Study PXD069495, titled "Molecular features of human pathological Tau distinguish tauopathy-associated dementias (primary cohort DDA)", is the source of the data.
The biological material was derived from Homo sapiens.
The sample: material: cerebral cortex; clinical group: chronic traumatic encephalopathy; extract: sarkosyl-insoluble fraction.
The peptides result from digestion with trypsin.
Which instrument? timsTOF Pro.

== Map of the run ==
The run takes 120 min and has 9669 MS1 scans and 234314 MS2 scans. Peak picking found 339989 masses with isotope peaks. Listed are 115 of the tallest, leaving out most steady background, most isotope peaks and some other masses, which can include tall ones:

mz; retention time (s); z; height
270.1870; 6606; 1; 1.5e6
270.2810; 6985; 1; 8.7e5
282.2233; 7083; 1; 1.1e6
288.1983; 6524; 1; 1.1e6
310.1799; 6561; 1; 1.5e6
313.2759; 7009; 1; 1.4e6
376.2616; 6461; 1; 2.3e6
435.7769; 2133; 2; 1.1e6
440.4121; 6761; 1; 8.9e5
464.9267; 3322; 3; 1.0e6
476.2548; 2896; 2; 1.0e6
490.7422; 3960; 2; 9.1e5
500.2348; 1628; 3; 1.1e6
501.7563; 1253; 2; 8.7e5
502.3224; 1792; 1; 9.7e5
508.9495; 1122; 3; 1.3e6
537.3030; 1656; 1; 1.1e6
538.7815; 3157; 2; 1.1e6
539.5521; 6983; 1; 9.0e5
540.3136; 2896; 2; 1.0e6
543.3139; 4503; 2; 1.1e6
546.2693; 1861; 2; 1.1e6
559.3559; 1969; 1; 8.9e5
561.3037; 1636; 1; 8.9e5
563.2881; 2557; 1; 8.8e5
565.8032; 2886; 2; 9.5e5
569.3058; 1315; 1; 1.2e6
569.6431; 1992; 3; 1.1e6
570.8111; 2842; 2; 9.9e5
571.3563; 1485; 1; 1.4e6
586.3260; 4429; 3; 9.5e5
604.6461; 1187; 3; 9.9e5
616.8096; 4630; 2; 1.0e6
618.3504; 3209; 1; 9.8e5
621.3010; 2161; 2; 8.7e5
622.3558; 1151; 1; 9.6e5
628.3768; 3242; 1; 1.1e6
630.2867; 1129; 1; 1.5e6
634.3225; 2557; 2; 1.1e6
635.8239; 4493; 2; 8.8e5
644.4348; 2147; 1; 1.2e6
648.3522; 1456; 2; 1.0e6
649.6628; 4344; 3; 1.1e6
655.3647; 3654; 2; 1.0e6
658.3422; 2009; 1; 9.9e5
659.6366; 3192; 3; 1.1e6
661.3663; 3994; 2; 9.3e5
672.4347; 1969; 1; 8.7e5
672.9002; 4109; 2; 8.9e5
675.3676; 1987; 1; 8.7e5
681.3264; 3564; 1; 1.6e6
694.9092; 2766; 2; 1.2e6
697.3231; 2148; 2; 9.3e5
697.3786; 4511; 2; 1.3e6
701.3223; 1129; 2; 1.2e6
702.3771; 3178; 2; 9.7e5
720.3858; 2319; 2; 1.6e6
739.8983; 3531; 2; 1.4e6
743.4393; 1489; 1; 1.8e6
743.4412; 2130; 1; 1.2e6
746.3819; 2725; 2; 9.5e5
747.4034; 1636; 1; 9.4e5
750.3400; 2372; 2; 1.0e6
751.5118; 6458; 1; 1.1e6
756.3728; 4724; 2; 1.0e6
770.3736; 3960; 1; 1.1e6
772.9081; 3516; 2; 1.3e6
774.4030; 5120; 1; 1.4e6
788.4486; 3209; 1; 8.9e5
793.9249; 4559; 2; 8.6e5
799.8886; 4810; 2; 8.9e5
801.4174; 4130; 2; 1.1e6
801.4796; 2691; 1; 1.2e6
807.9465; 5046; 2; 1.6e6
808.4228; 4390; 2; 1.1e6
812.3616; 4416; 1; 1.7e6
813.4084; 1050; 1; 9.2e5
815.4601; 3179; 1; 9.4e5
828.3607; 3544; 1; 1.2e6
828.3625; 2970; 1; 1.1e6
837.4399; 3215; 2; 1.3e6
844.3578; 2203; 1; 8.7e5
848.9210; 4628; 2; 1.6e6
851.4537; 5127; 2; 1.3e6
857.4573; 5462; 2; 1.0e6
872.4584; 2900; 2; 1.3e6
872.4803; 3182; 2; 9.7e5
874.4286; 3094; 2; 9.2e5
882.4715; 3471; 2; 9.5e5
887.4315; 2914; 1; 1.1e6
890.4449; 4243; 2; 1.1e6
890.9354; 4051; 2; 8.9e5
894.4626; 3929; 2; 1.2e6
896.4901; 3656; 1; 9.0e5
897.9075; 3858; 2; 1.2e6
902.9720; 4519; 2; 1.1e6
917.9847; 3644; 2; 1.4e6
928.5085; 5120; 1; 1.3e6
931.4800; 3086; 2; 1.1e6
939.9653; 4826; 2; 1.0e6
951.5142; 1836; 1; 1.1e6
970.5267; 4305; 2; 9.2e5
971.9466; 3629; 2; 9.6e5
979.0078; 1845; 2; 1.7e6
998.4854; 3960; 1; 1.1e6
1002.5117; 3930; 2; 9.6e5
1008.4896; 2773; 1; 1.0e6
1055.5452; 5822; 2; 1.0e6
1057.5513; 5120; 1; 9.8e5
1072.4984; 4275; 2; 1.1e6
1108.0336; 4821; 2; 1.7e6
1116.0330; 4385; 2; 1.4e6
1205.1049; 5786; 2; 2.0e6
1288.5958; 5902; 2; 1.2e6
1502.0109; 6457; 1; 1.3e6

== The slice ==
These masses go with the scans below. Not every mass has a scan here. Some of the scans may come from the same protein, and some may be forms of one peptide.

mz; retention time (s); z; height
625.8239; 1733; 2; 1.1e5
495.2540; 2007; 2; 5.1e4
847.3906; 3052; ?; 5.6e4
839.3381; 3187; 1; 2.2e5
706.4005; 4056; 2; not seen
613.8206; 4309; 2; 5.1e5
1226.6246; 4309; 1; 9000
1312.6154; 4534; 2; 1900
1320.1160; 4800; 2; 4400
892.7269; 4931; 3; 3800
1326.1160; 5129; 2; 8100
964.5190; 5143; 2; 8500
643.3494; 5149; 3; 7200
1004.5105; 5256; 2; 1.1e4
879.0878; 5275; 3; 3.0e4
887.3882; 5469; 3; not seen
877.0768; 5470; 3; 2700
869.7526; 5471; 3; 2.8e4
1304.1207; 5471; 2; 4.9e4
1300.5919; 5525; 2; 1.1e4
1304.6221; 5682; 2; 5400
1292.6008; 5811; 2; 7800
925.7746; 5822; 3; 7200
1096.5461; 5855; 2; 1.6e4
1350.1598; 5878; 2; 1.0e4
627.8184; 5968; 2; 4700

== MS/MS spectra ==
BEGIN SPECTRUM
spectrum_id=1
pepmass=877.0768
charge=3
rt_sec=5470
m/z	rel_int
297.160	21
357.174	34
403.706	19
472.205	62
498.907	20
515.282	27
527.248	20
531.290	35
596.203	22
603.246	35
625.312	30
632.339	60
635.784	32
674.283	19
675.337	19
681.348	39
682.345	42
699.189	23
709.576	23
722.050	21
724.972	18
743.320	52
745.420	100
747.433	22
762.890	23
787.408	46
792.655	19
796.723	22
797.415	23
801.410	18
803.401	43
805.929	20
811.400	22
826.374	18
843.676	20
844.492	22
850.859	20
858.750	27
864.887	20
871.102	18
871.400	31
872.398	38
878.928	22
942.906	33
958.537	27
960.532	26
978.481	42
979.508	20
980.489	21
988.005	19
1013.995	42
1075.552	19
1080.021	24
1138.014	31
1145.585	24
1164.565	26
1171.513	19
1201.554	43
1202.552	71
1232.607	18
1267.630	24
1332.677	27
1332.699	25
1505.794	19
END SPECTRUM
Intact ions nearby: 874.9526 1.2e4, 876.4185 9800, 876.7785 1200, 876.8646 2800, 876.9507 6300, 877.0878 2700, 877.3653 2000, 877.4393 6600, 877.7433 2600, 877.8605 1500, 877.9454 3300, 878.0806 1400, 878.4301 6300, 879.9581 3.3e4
Possible identities:
1. LNEDMAC(pam)SVAGITSDANVLTNELR and a sodium ion in place of a proton (+21.982 Da), position not fixed by the fragments	0.90
Annotated peaks:
ion	m/z
y4	531.290
y5	632.339
y6	745.420
y7	844.492
y8	958.537
y14^2	762.890
y18^2	978.481
y19^2	1013.995
y22^2	1201.554
b3	357.174
b4	472.205
b5	603.246
b6	674.283
precursor-NH3^3	871.400

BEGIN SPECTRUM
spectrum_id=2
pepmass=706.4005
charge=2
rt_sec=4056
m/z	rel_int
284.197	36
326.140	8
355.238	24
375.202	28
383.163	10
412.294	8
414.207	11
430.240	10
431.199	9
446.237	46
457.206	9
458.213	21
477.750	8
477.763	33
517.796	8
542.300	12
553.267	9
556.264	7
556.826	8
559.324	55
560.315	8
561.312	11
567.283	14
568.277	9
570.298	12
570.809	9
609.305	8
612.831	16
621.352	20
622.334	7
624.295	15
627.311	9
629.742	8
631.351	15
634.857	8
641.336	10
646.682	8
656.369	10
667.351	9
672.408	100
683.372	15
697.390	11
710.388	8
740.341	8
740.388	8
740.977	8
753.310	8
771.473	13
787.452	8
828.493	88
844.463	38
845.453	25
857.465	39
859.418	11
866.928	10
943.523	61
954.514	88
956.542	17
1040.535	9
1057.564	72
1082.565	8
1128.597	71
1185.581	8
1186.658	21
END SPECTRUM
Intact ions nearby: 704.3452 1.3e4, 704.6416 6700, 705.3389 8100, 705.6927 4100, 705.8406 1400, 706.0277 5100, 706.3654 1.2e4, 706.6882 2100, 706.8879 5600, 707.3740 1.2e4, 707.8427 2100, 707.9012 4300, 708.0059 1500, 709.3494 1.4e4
Possible identities:
1. GILANDGVLLAAER	0.99
Annotated peaks:
ion	m/z
y3	375.202
y4	446.237
y5	559.324
y6	672.408
y7	771.473
y8	828.493
y9	943.523
y10	1057.564
y11	1128.597
y12^2	621.352
b3	284.197
b4	355.238
b7	641.336
b8	740.388
y5-NH3	542.300
y10-NH3	1040.535
y12-NH3^2	612.831
b6-NH3	567.283
b7-NH3	624.295
precursor-H2O^2	697.390

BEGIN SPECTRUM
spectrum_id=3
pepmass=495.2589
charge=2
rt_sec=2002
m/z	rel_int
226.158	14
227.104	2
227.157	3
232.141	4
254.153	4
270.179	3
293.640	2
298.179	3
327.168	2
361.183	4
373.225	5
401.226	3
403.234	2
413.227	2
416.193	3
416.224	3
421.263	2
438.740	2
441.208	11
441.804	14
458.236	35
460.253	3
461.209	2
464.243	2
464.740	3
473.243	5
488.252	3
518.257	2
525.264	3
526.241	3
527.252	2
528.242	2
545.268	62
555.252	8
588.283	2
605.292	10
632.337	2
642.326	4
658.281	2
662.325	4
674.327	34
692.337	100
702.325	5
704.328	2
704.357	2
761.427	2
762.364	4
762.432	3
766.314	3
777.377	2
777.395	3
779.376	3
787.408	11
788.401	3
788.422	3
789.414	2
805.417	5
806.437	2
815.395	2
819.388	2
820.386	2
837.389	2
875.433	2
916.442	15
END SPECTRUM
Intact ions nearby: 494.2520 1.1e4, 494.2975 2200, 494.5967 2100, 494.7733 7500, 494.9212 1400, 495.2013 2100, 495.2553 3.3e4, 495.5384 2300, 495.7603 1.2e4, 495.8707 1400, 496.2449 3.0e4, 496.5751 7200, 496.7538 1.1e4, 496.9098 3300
Possible identities:
1. T(-h2o)TIFSPEGR	0.45
2. TT(-h2o)IFSPEGR	0.45
Annotated peaks for the first candidate:
ion	m/z
y2	232.141
y3	361.183
y4	458.236
y5	545.268
y6	692.337
y7	805.417
b3	298.179
b8	815.395
y4-NH3	441.208
y5-NH3	528.242
y6-H2O	674.327
y7-H2O	787.408
y7-NH3	788.401
a3	270.179
int. PE	227.104

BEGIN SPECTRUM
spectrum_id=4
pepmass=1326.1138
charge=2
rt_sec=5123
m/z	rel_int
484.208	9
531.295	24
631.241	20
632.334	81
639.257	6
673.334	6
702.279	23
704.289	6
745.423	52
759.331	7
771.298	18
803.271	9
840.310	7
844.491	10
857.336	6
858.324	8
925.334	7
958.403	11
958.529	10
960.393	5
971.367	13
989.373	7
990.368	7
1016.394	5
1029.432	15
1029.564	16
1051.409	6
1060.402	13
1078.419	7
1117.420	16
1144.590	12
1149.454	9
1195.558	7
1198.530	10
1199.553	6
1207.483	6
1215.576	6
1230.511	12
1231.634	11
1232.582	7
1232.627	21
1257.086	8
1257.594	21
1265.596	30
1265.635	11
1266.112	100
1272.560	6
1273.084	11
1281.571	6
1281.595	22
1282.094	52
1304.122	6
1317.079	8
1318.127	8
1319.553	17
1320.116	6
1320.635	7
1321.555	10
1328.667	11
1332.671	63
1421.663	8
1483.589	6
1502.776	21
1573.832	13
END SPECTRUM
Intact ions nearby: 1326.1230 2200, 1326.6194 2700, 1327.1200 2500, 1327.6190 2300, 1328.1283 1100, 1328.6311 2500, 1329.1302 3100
Possible identities:
1. (fo)-LNEDM(ox)AC(pam)SVAGITSDANVLTNELR	0.20
2. LNEDM(ox)AC(pam)S(fo)VAGITSDANVLTNELR	0.10
3. other	0.70
Annotated peaks for the first candidate:
ion	m/z
y4	531.295
y5	632.334
y6	745.423
y7	844.491
y8	958.529
y9	1029.564
y10	1144.590
y11	1231.634
y12	1332.671
y14	1502.776
y15	1573.832
b9	1078.419
b10	1149.454
b12	1319.553
b9-H2O	1060.402

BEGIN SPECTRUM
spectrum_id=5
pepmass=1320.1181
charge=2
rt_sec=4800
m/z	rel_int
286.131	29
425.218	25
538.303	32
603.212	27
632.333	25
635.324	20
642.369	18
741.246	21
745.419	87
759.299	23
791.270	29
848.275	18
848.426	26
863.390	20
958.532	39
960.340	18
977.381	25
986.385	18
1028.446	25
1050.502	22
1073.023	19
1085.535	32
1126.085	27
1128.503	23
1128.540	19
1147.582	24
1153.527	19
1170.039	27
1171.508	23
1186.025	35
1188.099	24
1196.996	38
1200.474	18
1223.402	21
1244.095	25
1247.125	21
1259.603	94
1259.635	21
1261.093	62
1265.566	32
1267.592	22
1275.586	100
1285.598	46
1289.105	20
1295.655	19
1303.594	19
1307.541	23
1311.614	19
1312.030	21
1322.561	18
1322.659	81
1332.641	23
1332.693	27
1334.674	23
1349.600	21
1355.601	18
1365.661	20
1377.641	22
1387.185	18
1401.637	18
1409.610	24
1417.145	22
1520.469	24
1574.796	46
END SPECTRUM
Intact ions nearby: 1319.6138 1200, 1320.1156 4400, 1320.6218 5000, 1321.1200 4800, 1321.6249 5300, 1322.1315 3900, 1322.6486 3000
Possible identities:
1. LNEDM(diox)AC(pam)SVAGITSDANVLTNELR	0.35
2. other	0.65
Annotated peaks:
ion	m/z
y5	632.333
y6	745.419
y8	958.532
y12	1332.693
b12	1307.541
precursor-NH3^2	1311.614

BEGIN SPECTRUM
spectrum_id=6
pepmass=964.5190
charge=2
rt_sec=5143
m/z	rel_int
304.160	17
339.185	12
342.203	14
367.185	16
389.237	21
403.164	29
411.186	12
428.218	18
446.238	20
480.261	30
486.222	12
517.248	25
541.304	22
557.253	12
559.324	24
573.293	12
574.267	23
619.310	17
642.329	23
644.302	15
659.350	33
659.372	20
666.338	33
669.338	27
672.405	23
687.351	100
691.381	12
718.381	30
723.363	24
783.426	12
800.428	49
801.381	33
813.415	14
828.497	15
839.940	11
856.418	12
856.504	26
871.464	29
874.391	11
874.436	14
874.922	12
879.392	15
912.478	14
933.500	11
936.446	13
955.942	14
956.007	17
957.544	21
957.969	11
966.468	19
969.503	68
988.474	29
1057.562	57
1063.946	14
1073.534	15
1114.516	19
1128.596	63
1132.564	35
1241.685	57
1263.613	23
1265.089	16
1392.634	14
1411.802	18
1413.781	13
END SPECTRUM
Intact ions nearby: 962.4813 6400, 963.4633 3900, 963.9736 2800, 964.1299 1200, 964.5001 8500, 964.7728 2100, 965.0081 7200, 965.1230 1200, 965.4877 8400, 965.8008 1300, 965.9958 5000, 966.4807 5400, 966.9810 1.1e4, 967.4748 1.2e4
Against scan 2, this peptide measures about 516.24 Da heavier. Recurring here: that scan's y4, y5, y6, y8, y10 and y11. Shifted by that mass: scan 2's b3 to 800.428 (b8 here), b4 to 871.464 (b9 here).
Possible identities:
1. AGTC(pam)LGILANDGVLLAAER	0.99
Annotated peaks:
ion	m/z
y2	304.160
y4	446.238
y5	559.324
y6	672.405
y8	828.497
y10	1057.562
y11	1128.596
y12	1241.685
y14	1411.802
b5	517.248
b6	574.267
b7	687.351
b8	800.428
b9	871.464
y4-H2O	428.218
y5-H2O	541.304
b7-H2O	669.338
precursor-NH3^2	956.007

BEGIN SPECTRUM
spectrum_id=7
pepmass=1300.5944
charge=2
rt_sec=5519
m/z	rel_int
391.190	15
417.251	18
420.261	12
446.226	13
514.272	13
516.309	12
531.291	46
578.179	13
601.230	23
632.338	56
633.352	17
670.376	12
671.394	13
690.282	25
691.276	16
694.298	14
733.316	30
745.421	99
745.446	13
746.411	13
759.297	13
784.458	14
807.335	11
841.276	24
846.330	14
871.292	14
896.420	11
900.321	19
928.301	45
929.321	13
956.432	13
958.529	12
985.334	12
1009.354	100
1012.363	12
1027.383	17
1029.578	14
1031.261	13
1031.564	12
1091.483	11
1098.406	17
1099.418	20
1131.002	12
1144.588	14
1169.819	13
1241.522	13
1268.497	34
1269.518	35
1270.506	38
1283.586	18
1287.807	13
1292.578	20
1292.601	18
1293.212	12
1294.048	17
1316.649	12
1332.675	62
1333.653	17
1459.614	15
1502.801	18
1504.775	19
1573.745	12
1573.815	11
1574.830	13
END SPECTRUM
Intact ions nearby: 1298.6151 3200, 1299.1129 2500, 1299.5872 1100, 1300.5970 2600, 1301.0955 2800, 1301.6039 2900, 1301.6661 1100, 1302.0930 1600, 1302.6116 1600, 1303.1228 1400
Compared with scan 1, the neutral mass is about 29.03 Da lighter. Recurring here: scan 1's y4, y5, y6 and y8.
Possible identities:
1. LNEDM(ox)AC(triox)SVAGITSDANVLTNELR	0.90
Annotated peaks:
ion	m/z
y3	417.251
y4	531.291
y5	632.338
y6	745.421
y8	958.529
y9	1029.578
y10	1144.588
y12	1332.675
y14	1502.801
y15	1573.815
b6	690.282
b7	841.276
b8	928.301
b9	1027.383
b10	1098.406
b12	1268.497
y4-NH3	514.272
b5-H2O	601.230
b9-H2O	1009.354
b10+i	1099.418
y15+i	1574.830

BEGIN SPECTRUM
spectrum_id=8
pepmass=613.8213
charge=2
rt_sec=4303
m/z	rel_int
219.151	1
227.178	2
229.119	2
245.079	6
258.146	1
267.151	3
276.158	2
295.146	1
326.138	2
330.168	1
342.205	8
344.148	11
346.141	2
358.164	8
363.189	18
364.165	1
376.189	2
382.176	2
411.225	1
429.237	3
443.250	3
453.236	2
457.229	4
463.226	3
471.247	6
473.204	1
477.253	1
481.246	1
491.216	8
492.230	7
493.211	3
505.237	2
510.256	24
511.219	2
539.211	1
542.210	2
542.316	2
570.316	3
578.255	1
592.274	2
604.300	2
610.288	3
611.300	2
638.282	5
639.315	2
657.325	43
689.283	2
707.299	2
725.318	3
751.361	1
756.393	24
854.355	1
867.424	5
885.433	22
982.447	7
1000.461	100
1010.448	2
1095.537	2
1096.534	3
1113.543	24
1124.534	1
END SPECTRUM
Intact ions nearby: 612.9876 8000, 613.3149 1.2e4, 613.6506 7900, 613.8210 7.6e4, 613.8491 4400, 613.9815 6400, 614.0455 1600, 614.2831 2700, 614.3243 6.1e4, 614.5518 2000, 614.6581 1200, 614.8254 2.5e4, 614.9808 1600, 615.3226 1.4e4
Possible identities:
1. LLDEVFFSEK	0.99
Annotated peaks:
ion	m/z
y2	276.158
y3	363.189
y4	510.256
y5	657.325
y6	756.393
y7	885.433
y8	1000.461
y9	1113.543
b2	227.178
b3	342.205
b4	471.247
b5	570.316
y2-H2O	258.146
y5-H2O	639.315
y7-H2O	867.424
y8-H2O	982.447
y8-NH3^2	492.230
y9-H2O	1095.537
y9-NH3	1096.534
b4-H2O	453.236
a4	443.250
a5	542.316
int. LD	229.119
int. DE	245.079
int. FF-CO	267.151
int. FF	295.146
int. DEV-H2O	326.138
int. DEV	344.148
int. LDE	358.164
int. FFS-H2O	364.165
int. EVF	376.189
int. FFS	382.176
int. LDEV	457.229
int. VFFS	481.246
int. DEVF	491.216
int. FFSE	511.219

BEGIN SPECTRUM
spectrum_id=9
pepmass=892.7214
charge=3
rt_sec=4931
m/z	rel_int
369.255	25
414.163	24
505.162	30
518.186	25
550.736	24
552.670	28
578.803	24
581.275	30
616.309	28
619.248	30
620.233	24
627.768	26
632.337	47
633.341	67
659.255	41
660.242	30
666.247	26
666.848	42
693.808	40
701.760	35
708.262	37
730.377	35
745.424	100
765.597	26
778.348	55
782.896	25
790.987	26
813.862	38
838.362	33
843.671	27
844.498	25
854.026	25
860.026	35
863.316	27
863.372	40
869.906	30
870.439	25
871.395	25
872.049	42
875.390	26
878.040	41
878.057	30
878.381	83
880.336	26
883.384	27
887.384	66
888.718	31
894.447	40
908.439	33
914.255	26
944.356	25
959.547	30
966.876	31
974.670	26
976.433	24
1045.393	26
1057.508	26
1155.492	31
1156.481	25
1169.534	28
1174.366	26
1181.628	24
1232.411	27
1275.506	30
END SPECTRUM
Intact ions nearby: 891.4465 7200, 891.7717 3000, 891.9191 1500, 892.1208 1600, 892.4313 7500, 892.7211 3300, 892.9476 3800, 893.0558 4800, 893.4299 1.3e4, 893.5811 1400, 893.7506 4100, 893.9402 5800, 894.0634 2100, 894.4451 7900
Possible identities: no peptide assigned

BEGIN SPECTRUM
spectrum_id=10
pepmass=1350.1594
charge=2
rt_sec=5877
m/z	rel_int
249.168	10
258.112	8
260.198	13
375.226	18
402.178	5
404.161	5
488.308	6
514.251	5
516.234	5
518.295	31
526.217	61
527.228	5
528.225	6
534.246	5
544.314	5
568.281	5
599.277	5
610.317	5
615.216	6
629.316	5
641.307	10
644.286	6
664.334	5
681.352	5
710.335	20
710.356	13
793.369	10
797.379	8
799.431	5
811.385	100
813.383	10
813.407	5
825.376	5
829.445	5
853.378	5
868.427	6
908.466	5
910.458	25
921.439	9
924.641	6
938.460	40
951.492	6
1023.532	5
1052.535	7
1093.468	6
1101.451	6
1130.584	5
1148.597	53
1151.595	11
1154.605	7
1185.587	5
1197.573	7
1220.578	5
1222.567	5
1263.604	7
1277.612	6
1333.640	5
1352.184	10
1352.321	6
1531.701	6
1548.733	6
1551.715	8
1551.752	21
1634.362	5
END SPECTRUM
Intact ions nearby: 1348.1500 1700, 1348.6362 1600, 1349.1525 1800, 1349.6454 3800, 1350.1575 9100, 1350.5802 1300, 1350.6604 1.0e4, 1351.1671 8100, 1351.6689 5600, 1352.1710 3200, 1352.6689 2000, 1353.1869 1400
Possible identities:
1. YLLQYQEPIPC(pam)EQLVTALC(triox)DIK	0.90
Annotated peaks:
ion	m/z
y2	260.198
y3	375.226
y4	526.217
y6	710.335
y7	811.385
y8	910.458
y9	1023.532
y10	1151.595
y13	1551.752
b4	518.295
b5	681.352
b7	938.460
b9	1148.597
b12	1548.733
y7-H2O	793.369
y11-NH3	1263.604
b5-NH3	664.334
b7-NH3	921.439
b9-H2O	1130.584
b12-NH3	1531.701

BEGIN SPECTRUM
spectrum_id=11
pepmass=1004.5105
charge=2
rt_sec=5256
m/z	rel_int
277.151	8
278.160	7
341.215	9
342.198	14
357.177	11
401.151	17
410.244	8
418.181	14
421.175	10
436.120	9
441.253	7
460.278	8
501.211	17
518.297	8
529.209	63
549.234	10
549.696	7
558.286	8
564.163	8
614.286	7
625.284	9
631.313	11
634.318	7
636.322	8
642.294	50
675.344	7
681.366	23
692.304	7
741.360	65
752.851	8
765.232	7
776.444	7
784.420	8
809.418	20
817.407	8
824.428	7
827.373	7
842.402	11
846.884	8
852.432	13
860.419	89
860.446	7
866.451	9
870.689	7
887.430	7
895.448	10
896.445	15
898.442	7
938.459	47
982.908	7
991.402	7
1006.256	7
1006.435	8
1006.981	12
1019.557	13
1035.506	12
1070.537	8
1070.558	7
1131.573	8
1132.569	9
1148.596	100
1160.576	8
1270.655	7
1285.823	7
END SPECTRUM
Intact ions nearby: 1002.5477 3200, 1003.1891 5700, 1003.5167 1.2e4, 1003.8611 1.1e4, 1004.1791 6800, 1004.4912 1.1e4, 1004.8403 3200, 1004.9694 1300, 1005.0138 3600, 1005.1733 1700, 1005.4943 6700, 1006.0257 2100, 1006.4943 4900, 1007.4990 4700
Compared with scan 10, the neutral mass is about 691.30 Da lighter. The peaks in common include that scan's b4, b5, b7 and b9.
Possible identities:
1. YLLQYQEPIPC(pam)EQLVT	0.99
Annotated peaks:
ion	m/z
y4	460.278
y7	860.419
y9	1070.558
b2	277.151
b4	518.297
b5	681.366
b6	809.418
b7	938.459
b8	1035.506
b9	1148.596
y7-H2O	842.402
b9-NH3	1131.573
int. PC(pam)E	401.151
int. PC(pam)EQ	529.209
int. QYQE	549.234
int. PC(pam)EQL	642.294
int. PC(pam)EQLV	741.360
b9-NH3+i	1132.569

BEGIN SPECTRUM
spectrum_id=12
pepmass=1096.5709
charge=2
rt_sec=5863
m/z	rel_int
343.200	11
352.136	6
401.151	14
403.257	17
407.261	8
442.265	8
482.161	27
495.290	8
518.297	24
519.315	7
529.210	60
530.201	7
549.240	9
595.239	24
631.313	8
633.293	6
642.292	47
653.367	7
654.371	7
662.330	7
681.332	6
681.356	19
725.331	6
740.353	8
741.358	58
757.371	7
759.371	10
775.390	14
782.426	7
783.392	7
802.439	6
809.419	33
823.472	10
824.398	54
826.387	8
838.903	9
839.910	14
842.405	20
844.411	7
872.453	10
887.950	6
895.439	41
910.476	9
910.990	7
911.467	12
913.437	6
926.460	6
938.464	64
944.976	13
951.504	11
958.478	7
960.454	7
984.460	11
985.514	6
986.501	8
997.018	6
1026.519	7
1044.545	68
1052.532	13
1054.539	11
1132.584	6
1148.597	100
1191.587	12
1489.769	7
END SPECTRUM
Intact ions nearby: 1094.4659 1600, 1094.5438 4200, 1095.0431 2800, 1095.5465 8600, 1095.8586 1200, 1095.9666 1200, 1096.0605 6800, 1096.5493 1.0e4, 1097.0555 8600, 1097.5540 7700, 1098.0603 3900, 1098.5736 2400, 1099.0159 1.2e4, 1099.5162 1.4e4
Against scan 11, the neutral mass is about 184.12 Da heavier. Recurring here: scan 11's b4, b5, b6, b7 and b9. Moved by the same mass: scan 11's y7 to 1044.545 (y9 here).
Possible identities:
1. YLLQYQEPIPC(pam)EQLVTAL	0.90
Annotated peaks:
ion	m/z
y4	403.257
y9	1044.545
b4	518.297
b5	681.356
b6	809.419
b7	938.464
b9	1148.597
y9-H2O	1026.519
a5	653.367
int. PC(pam)E	401.151
int. QLVT	442.265
int. PC(pam)EQ	529.210
int. PC(pam)EQL	642.292
int. PC(pam)EQLV	741.358

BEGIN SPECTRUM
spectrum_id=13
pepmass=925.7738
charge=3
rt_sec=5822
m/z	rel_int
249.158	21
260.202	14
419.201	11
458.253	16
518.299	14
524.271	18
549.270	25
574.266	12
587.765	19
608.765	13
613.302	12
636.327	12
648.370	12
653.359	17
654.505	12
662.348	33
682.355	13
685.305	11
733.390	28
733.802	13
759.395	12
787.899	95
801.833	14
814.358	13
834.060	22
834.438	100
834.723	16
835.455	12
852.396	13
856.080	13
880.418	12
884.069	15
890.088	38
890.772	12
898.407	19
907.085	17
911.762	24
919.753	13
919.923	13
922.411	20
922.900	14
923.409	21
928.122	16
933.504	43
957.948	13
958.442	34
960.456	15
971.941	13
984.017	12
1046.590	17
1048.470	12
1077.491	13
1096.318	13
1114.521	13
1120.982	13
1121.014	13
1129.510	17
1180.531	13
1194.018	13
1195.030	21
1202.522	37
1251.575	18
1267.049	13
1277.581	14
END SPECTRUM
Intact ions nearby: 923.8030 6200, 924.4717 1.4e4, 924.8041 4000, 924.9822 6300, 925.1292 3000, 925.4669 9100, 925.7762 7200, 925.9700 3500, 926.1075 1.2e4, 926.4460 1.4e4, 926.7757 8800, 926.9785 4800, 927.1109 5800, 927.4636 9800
Possible identities:
1. YLLQYQEPIPC(pam)EQLVTALC(pam)DIK plus an iron(III) ion in place of three protons (+52.911 Da), site not determined	0.40
2. other	0.60
Annotated peaks:
ion	m/z
y4	549.270
y5	662.348
y6	733.390
y7	834.438
y8	933.504
y9	1046.590
y13^2	814.358
y18^2	1129.510
b4	518.299
y8-H2O^2	458.253
y18-NH3^2	1120.982
a2	249.158
precursor-H2O^3	919.753

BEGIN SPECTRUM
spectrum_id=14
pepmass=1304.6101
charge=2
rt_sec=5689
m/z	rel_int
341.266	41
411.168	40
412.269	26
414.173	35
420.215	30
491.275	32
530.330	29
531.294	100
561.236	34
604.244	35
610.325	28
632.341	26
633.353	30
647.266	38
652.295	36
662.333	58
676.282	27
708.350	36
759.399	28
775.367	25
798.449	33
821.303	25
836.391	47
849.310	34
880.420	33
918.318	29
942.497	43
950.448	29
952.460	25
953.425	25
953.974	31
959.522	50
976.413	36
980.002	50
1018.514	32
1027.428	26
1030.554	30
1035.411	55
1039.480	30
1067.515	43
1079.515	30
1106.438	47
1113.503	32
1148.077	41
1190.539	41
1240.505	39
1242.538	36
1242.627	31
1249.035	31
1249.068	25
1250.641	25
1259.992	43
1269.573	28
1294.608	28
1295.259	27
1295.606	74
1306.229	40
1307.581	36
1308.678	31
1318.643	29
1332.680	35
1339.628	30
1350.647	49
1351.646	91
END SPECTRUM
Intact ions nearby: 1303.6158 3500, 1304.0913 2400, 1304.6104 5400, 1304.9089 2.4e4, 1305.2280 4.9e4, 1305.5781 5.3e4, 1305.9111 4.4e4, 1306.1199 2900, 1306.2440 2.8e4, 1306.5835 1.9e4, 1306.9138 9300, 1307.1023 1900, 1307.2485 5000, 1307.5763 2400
Possible identities:
1. LN(deam)EDMAC(pam)SVAGITSDANVLTNELR	0.50
2. other	0.50
Annotated peaks:
ion	m/z
y4	531.294
y5	632.341
y12	1332.680
y22^2	1190.539
b7	849.310
b9	1035.411
b10	1106.438
b8-H2O	918.318
precursor-H2O^2	1295.606

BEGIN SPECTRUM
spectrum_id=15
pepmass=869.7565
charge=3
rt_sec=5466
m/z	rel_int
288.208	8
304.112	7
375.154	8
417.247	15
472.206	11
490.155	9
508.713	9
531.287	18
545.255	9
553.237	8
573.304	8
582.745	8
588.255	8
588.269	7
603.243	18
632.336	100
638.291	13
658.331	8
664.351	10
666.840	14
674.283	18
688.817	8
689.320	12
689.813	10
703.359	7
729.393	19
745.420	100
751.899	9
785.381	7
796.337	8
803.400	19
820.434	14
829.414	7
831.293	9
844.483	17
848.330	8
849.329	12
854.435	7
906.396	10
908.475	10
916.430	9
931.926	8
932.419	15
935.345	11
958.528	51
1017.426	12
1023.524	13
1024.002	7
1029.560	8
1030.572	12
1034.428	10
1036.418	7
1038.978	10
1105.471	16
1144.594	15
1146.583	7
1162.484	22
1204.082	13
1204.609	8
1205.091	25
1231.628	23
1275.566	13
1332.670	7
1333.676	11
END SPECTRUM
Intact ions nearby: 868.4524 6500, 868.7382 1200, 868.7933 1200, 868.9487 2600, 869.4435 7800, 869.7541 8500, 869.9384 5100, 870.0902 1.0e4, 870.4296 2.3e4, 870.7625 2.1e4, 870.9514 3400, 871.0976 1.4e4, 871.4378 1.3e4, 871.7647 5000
Compared with scan 1, this peptide measures about 21.96 Da lighter. Shared peaks include that scan's b4, b5, b6, y4, y5, y6, y7 and y8. Moved by the same mass, divided by the ion's charge: that scan's y14^2 to 751.899.
Possible identities:
1. LNEDMAC(pam)SVAGITSDANVLTNELR	0.99
Annotated peaks:
ion	m/z
y2	288.208
y3	417.247
y4	531.287
y5	632.336
y6	745.420
y7	844.483
y8	958.528
y9	1029.560
y10	1144.594
y11	1231.628
y12	1332.670
y12^2	666.840
y14^2	751.899
b4	472.206
b5	603.243
b6	674.283
b7	848.330
b8	935.345
b9	1034.428
b10	1105.471
b11	1162.484
b12	1275.566
y12-NH3^2	658.331
b7-NH3	831.293
int. TSD	304.112

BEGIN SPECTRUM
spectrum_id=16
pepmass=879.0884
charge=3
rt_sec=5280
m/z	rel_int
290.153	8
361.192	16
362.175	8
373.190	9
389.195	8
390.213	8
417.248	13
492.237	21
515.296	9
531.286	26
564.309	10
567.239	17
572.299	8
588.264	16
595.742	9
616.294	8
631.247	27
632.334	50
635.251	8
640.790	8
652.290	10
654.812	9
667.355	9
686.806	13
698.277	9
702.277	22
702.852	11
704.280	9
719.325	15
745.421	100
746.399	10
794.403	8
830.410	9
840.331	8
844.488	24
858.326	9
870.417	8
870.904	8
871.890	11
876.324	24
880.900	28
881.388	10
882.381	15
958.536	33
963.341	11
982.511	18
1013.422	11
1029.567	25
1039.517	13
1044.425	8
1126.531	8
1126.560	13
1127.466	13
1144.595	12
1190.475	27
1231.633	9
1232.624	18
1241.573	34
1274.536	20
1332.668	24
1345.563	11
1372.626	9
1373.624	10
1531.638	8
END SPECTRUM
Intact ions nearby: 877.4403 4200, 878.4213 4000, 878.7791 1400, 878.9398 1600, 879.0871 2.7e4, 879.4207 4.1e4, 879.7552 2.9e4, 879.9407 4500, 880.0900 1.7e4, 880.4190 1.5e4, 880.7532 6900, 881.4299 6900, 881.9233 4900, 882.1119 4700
Relative to scan 15, the neutral mass is about 28.00 Da heavier. Recurring here: that scan's y5, y6, y7, y8, y9, y10, y11 and y12. Shifted by that mass: that scan's b5 to 631.247, b6 to 702.277, b7 to 876.324, b8 to 963.341, b11 to 1190.475.
Possible identities:
1. (fo)-LNEDMAC(pam)SVAGITSDANVLTNELR	0.80
2. other	0.20
Annotated peaks:
ion	m/z
y3	417.248
y4	531.286
y5	632.334
y6	745.421
y7	844.488
y8	958.536
y9	1029.567
y9^2	515.296
y10	1144.595
y11	1231.633
y12	1332.668
b5	631.247
b6	702.277
b7	876.324
b8	963.341
b11	1190.475
b7-H2O	858.326
b9-H2O	1044.425

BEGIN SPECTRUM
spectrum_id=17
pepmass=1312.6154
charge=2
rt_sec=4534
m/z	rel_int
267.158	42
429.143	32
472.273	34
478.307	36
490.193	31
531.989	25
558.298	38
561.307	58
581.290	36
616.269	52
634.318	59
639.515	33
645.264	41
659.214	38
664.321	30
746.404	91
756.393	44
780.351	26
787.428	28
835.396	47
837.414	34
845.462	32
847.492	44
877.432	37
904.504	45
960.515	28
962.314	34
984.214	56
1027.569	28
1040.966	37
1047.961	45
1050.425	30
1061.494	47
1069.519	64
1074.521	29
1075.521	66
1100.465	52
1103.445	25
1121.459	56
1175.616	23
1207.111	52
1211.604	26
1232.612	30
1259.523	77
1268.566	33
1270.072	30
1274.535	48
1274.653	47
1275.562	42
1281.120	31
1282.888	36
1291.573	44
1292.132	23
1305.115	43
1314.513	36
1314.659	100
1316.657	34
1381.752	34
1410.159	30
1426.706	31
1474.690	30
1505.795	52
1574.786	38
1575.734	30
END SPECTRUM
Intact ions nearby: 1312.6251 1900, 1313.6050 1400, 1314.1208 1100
Possible identities:
1. LNEDM(ox)AC(pam)SVAGITSDANVLTN(deam)ELR	0.55
2. LNEDM(ox)AC(pam)SVAGITSDANVLTNELR(cit)	0.05
3. other	0.40
Annotated peaks for the first candidate:
ion	m/z
y6	746.404
y11	1232.612
y15	1574.786
b9	1050.425
b10	1121.459
b12	1291.573
b10-H2O	1103.445
b12-NH3	1274.535

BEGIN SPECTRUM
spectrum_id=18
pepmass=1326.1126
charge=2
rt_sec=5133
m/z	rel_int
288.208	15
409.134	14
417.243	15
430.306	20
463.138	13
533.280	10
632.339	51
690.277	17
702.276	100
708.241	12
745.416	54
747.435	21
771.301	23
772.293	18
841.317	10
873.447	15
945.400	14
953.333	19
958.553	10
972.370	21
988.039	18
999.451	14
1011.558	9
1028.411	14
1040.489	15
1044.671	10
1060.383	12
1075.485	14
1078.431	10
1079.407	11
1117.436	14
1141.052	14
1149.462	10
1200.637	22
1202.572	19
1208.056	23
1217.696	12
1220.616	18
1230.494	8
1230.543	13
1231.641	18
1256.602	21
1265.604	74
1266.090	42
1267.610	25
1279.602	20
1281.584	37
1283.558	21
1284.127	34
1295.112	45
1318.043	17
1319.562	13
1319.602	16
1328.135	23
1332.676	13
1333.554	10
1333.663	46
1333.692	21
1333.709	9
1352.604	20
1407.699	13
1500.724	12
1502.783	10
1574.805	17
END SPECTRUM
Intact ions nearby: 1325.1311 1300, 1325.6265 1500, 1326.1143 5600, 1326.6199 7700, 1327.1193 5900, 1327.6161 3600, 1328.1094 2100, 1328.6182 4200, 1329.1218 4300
Possible identities:
1. LNEDM(ox)AC(pam)S(fo)VAGITSDANVLTNELR	0.30
2. (fo)-LNEDM(ox)AC(pam)SVAGITSDANVLTNELR	0.05
3. other	0.65
Annotated peaks for the first candidate:
ion	m/z
y2	288.208
y3	417.243
y5	632.339
y6	745.416
y11	1231.641
y12	1332.676
y14	1502.783
b6	690.277
b9	1078.431
b10	1149.462
b12	1319.562
y9-H2O	1011.558

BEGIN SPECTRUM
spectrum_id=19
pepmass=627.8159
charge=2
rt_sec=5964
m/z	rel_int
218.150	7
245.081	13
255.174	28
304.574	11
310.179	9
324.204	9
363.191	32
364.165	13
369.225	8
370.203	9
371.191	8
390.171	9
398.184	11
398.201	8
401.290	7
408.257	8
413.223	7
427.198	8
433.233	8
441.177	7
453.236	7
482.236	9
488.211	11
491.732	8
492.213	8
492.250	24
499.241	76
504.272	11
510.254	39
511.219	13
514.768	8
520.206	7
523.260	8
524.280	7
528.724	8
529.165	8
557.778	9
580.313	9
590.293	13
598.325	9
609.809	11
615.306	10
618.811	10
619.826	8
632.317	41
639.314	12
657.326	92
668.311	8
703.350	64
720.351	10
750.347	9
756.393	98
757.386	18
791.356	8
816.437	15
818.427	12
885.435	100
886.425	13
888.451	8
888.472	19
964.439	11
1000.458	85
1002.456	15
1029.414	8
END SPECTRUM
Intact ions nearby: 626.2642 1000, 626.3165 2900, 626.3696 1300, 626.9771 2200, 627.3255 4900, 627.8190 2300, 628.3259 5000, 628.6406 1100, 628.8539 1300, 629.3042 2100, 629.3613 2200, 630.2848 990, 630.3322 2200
Against scan 8, this peptide measures about 27.99 Da heavier. Recurring here: that scan's y3, y4, y5, y6, y7 and y8. Moved by the same mass: that scan's b2 to 255.174, b3 to 370.203, b4 to 499.241.
Possible identities:
1. (fo)-LLDEVFFSEK	0.85
2. other	0.15
Annotated peaks:
ion	m/z
y3	363.191
y4	510.254
y5	657.326
y6	756.393
y7	885.435
y8	1000.458
b2	255.174
b3	370.203
b4	499.241
y4-H2O	492.250
y5-H2O	639.314
y8-H2O^2	491.732
y8-NH3^2	492.213
precursor-H2O^2	618.811
int. FFSE	511.219
int. EVFF	523.260

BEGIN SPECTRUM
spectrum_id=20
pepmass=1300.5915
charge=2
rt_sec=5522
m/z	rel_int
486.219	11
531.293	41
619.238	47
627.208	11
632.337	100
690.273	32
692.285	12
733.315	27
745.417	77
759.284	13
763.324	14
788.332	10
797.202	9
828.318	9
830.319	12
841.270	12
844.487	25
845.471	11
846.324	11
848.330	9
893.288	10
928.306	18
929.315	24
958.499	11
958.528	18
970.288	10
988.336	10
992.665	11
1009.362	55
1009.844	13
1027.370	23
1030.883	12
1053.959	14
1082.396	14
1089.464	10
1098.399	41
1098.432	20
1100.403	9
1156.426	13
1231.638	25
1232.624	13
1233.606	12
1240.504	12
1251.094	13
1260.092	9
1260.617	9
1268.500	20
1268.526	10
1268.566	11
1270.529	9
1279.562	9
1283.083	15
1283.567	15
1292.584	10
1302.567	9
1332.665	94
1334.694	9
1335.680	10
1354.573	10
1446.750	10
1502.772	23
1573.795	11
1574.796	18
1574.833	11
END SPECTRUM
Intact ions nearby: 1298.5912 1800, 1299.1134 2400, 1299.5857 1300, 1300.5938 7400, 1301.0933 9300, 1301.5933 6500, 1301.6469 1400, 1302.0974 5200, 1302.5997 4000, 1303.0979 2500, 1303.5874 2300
Same precursor as scan 7 and at about the same time. The peaks in common include scan 7's b10, y4, y5, y6, y8, y12, y14 and y15.
Possible identities:
1. LNEDM(ox)AC(triox)SVAGITSDANVLTNELR	0.90
Annotated peaks:
ion	m/z
y4	531.293
y5	632.337
y6	745.417
y7	844.487
y8	958.528
y11	1231.638
y12	1332.665
y14	1502.772
y15	1573.795
b5	619.238
b6	690.273
b7	841.270
b8	928.306
b9	1027.370
b10	1098.399
b12	1268.526
b9-H2O	1009.362
y15+i	1574.796

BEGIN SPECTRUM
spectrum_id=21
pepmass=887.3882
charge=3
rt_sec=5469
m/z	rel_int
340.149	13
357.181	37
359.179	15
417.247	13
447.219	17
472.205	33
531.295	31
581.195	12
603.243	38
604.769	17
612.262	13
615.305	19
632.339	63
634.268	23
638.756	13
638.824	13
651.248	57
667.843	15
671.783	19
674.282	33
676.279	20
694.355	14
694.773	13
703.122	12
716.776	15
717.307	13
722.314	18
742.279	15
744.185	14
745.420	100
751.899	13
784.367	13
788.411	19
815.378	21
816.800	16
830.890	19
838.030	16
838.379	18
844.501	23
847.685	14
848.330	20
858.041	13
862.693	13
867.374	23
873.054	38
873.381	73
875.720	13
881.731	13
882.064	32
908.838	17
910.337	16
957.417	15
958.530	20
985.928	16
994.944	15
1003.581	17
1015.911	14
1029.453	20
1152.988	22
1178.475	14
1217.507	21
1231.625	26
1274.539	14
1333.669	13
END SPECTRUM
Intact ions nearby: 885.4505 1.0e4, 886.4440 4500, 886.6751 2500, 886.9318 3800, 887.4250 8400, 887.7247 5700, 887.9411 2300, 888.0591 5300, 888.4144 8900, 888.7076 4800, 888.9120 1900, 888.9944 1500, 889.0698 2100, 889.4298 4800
Possible identities: unidentified

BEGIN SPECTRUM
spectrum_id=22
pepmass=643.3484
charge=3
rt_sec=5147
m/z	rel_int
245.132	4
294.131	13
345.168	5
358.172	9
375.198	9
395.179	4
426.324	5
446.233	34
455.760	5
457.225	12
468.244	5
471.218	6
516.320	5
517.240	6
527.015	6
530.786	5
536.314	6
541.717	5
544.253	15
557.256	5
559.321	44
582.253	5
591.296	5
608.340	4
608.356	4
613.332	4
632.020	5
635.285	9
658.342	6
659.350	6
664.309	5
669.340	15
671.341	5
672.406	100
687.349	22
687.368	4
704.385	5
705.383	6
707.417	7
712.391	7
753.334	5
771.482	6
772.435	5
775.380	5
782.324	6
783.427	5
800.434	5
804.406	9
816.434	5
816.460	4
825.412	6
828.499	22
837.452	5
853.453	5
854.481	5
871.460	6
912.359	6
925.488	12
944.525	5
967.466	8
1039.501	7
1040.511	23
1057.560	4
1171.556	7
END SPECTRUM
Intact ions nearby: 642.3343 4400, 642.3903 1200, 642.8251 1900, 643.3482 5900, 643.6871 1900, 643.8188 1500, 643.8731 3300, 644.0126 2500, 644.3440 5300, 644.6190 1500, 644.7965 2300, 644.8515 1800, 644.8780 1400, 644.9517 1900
Same neutral mass as scan 6, at another charge and at about the same time. The peaks in common include scan 6's b7, b8, b9, y4, y5, y6, y8 and y10.
Possible identities:
1. AGTC(pam)LGILANDGVLLAAER	0.99
Annotated peaks:
ion	m/z
y3	375.198
y4	446.233
y5	559.321
y6	672.406
y7	771.482
y8	828.499
y10	1057.560
b5	517.240
b7	687.349
b8	800.434
b9	871.460
y3-NH3	358.172
b7-H2O	669.340
b9-H2O	853.453
a7	659.350
a8	772.435

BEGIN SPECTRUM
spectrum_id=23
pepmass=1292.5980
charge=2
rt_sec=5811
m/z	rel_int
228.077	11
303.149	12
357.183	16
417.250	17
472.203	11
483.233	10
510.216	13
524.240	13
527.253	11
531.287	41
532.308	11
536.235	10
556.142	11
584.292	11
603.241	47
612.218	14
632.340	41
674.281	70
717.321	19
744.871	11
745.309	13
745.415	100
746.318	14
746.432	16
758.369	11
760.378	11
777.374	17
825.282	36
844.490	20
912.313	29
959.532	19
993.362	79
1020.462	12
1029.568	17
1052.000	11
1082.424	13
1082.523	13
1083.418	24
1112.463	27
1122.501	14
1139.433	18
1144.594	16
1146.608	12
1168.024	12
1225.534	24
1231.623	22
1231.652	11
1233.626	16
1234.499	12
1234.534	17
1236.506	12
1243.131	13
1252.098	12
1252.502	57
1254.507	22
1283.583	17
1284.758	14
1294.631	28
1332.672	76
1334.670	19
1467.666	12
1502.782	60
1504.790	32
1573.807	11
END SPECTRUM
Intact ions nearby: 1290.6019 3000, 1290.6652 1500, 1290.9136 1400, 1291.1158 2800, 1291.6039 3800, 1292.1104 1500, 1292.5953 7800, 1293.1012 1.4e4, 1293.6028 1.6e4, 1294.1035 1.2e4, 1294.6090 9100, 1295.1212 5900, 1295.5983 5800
Relative to scan 20, the neutral mass is about 15.99 Da lighter. Shared peaks include scan 20's y4, y5, y6, y7, y11, y12, y14 and y15. Moved by the same mass: that scan's b5 to 603.241, b6 to 674.281, b7 to 825.282, b8 to 912.313, b10 to 1082.424.
Possible identities:
1. LNEDMAC(triox)SVAGITSDANVLTNELR	0.90
Annotated peaks:
ion	m/z
y3	417.250
y4	531.287
y5	632.340
y6	745.415
y7	844.490
y9	1029.568
y10	1144.594
y11	1231.623
y12	1332.672
y14	1502.782
y15	1573.807
b3	357.183
b4	472.203
b5	603.241
b6	674.281
b7	825.282
b8	912.313
b10	1082.424
b11	1139.433
b12	1252.502
b9-H2O	993.362
b12-H2O	1234.499
precursor-H2O^2	1283.583

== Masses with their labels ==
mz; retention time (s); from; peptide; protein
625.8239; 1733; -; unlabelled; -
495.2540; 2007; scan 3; T(-h2o)TIFSPEGR (site uncertain); PSMA4
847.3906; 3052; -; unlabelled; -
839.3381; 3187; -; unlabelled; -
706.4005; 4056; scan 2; GILANDGVLLAAER; PSMA4
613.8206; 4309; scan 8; LLDEVFFSEK; PSMA4
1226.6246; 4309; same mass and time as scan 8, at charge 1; LLDEVFFSEK; PSMA4
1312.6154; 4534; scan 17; LNEDM(ox)AC(pam)SVAGITSDANVLTN(deam)ELR (uncertain); PSMA4, if the peptide is right
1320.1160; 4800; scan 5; LNEDM(diox)AC(pam)SVAGITSDANVLTNELR (only a guess); PSMA4, if the peptide is right
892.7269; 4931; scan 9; unlabelled; -
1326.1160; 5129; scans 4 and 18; LNEDM(ox)AC(pam)S(fo)VAGITSDANVLTNELR (only a guess); PSMA4, if the peptide is right
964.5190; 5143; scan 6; AGTC(pam)LGILANDGVLLAAER; PSMA4
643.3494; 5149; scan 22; AGTC(pam)LGILANDGVLLAAER; PSMA4
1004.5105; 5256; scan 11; YLLQYQEPIPC(pam)EQLVT; PSMA4
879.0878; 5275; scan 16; (fo)-LNEDMAC(pam)SVAGITSDANVLTNELR (uncertain); PSMA4, if the peptide is right
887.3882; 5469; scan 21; unlabelled; -
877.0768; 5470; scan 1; LNEDMAC(pam)SVAGITSDANVLTNELR, carrying a sodium ion in place of a proton (+21.982 Da) at an undetermined site; PSMA4
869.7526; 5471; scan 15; LNEDMAC(pam)SVAGITSDANVLTNELR; PSMA4
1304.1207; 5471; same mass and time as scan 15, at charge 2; LNEDMAC(pam)SVAGITSDANVLTNELR; PSMA4
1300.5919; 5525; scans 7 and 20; LNEDM(ox)AC(triox)SVAGITSDANVLTNELR; PSMA4
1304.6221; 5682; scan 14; LN(deam)EDMAC(pam)SVAGITSDANVLTNELR (only a guess); PSMA4, if the peptide is right
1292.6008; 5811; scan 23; LNEDMAC(triox)SVAGITSDANVLTNELR; PSMA4
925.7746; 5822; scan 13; YLLQYQEPIPC(pam)EQLVTALC(pam)DIK + an iron(III) ion in place of three protons (+52.911 Da) (site open) (only a guess); PSMA4, if the peptide is right
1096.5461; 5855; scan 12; YLLQYQEPIPC(pam)EQLVTAL; PSMA4
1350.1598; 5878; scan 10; YLLQYQEPIPC(pam)EQLVTALC(triox)DIK; PSMA4
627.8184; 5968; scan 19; (fo)-LLDEVFFSEK; PSMA4

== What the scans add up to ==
- Scans 1, 2, 3, 6, 7, 8, 10, 11, 12, 15, 19, 20, 22 and 23: 8 peptides of Proteasome subunit alpha type-4 (PSMA4, P25789). These scans cover residues 9-17, 31-49, 55-64, 68-91 and 97-118 of its 261 residues. Scans 4, 5, 13, 14, 16, 17 and 18 may belong here too.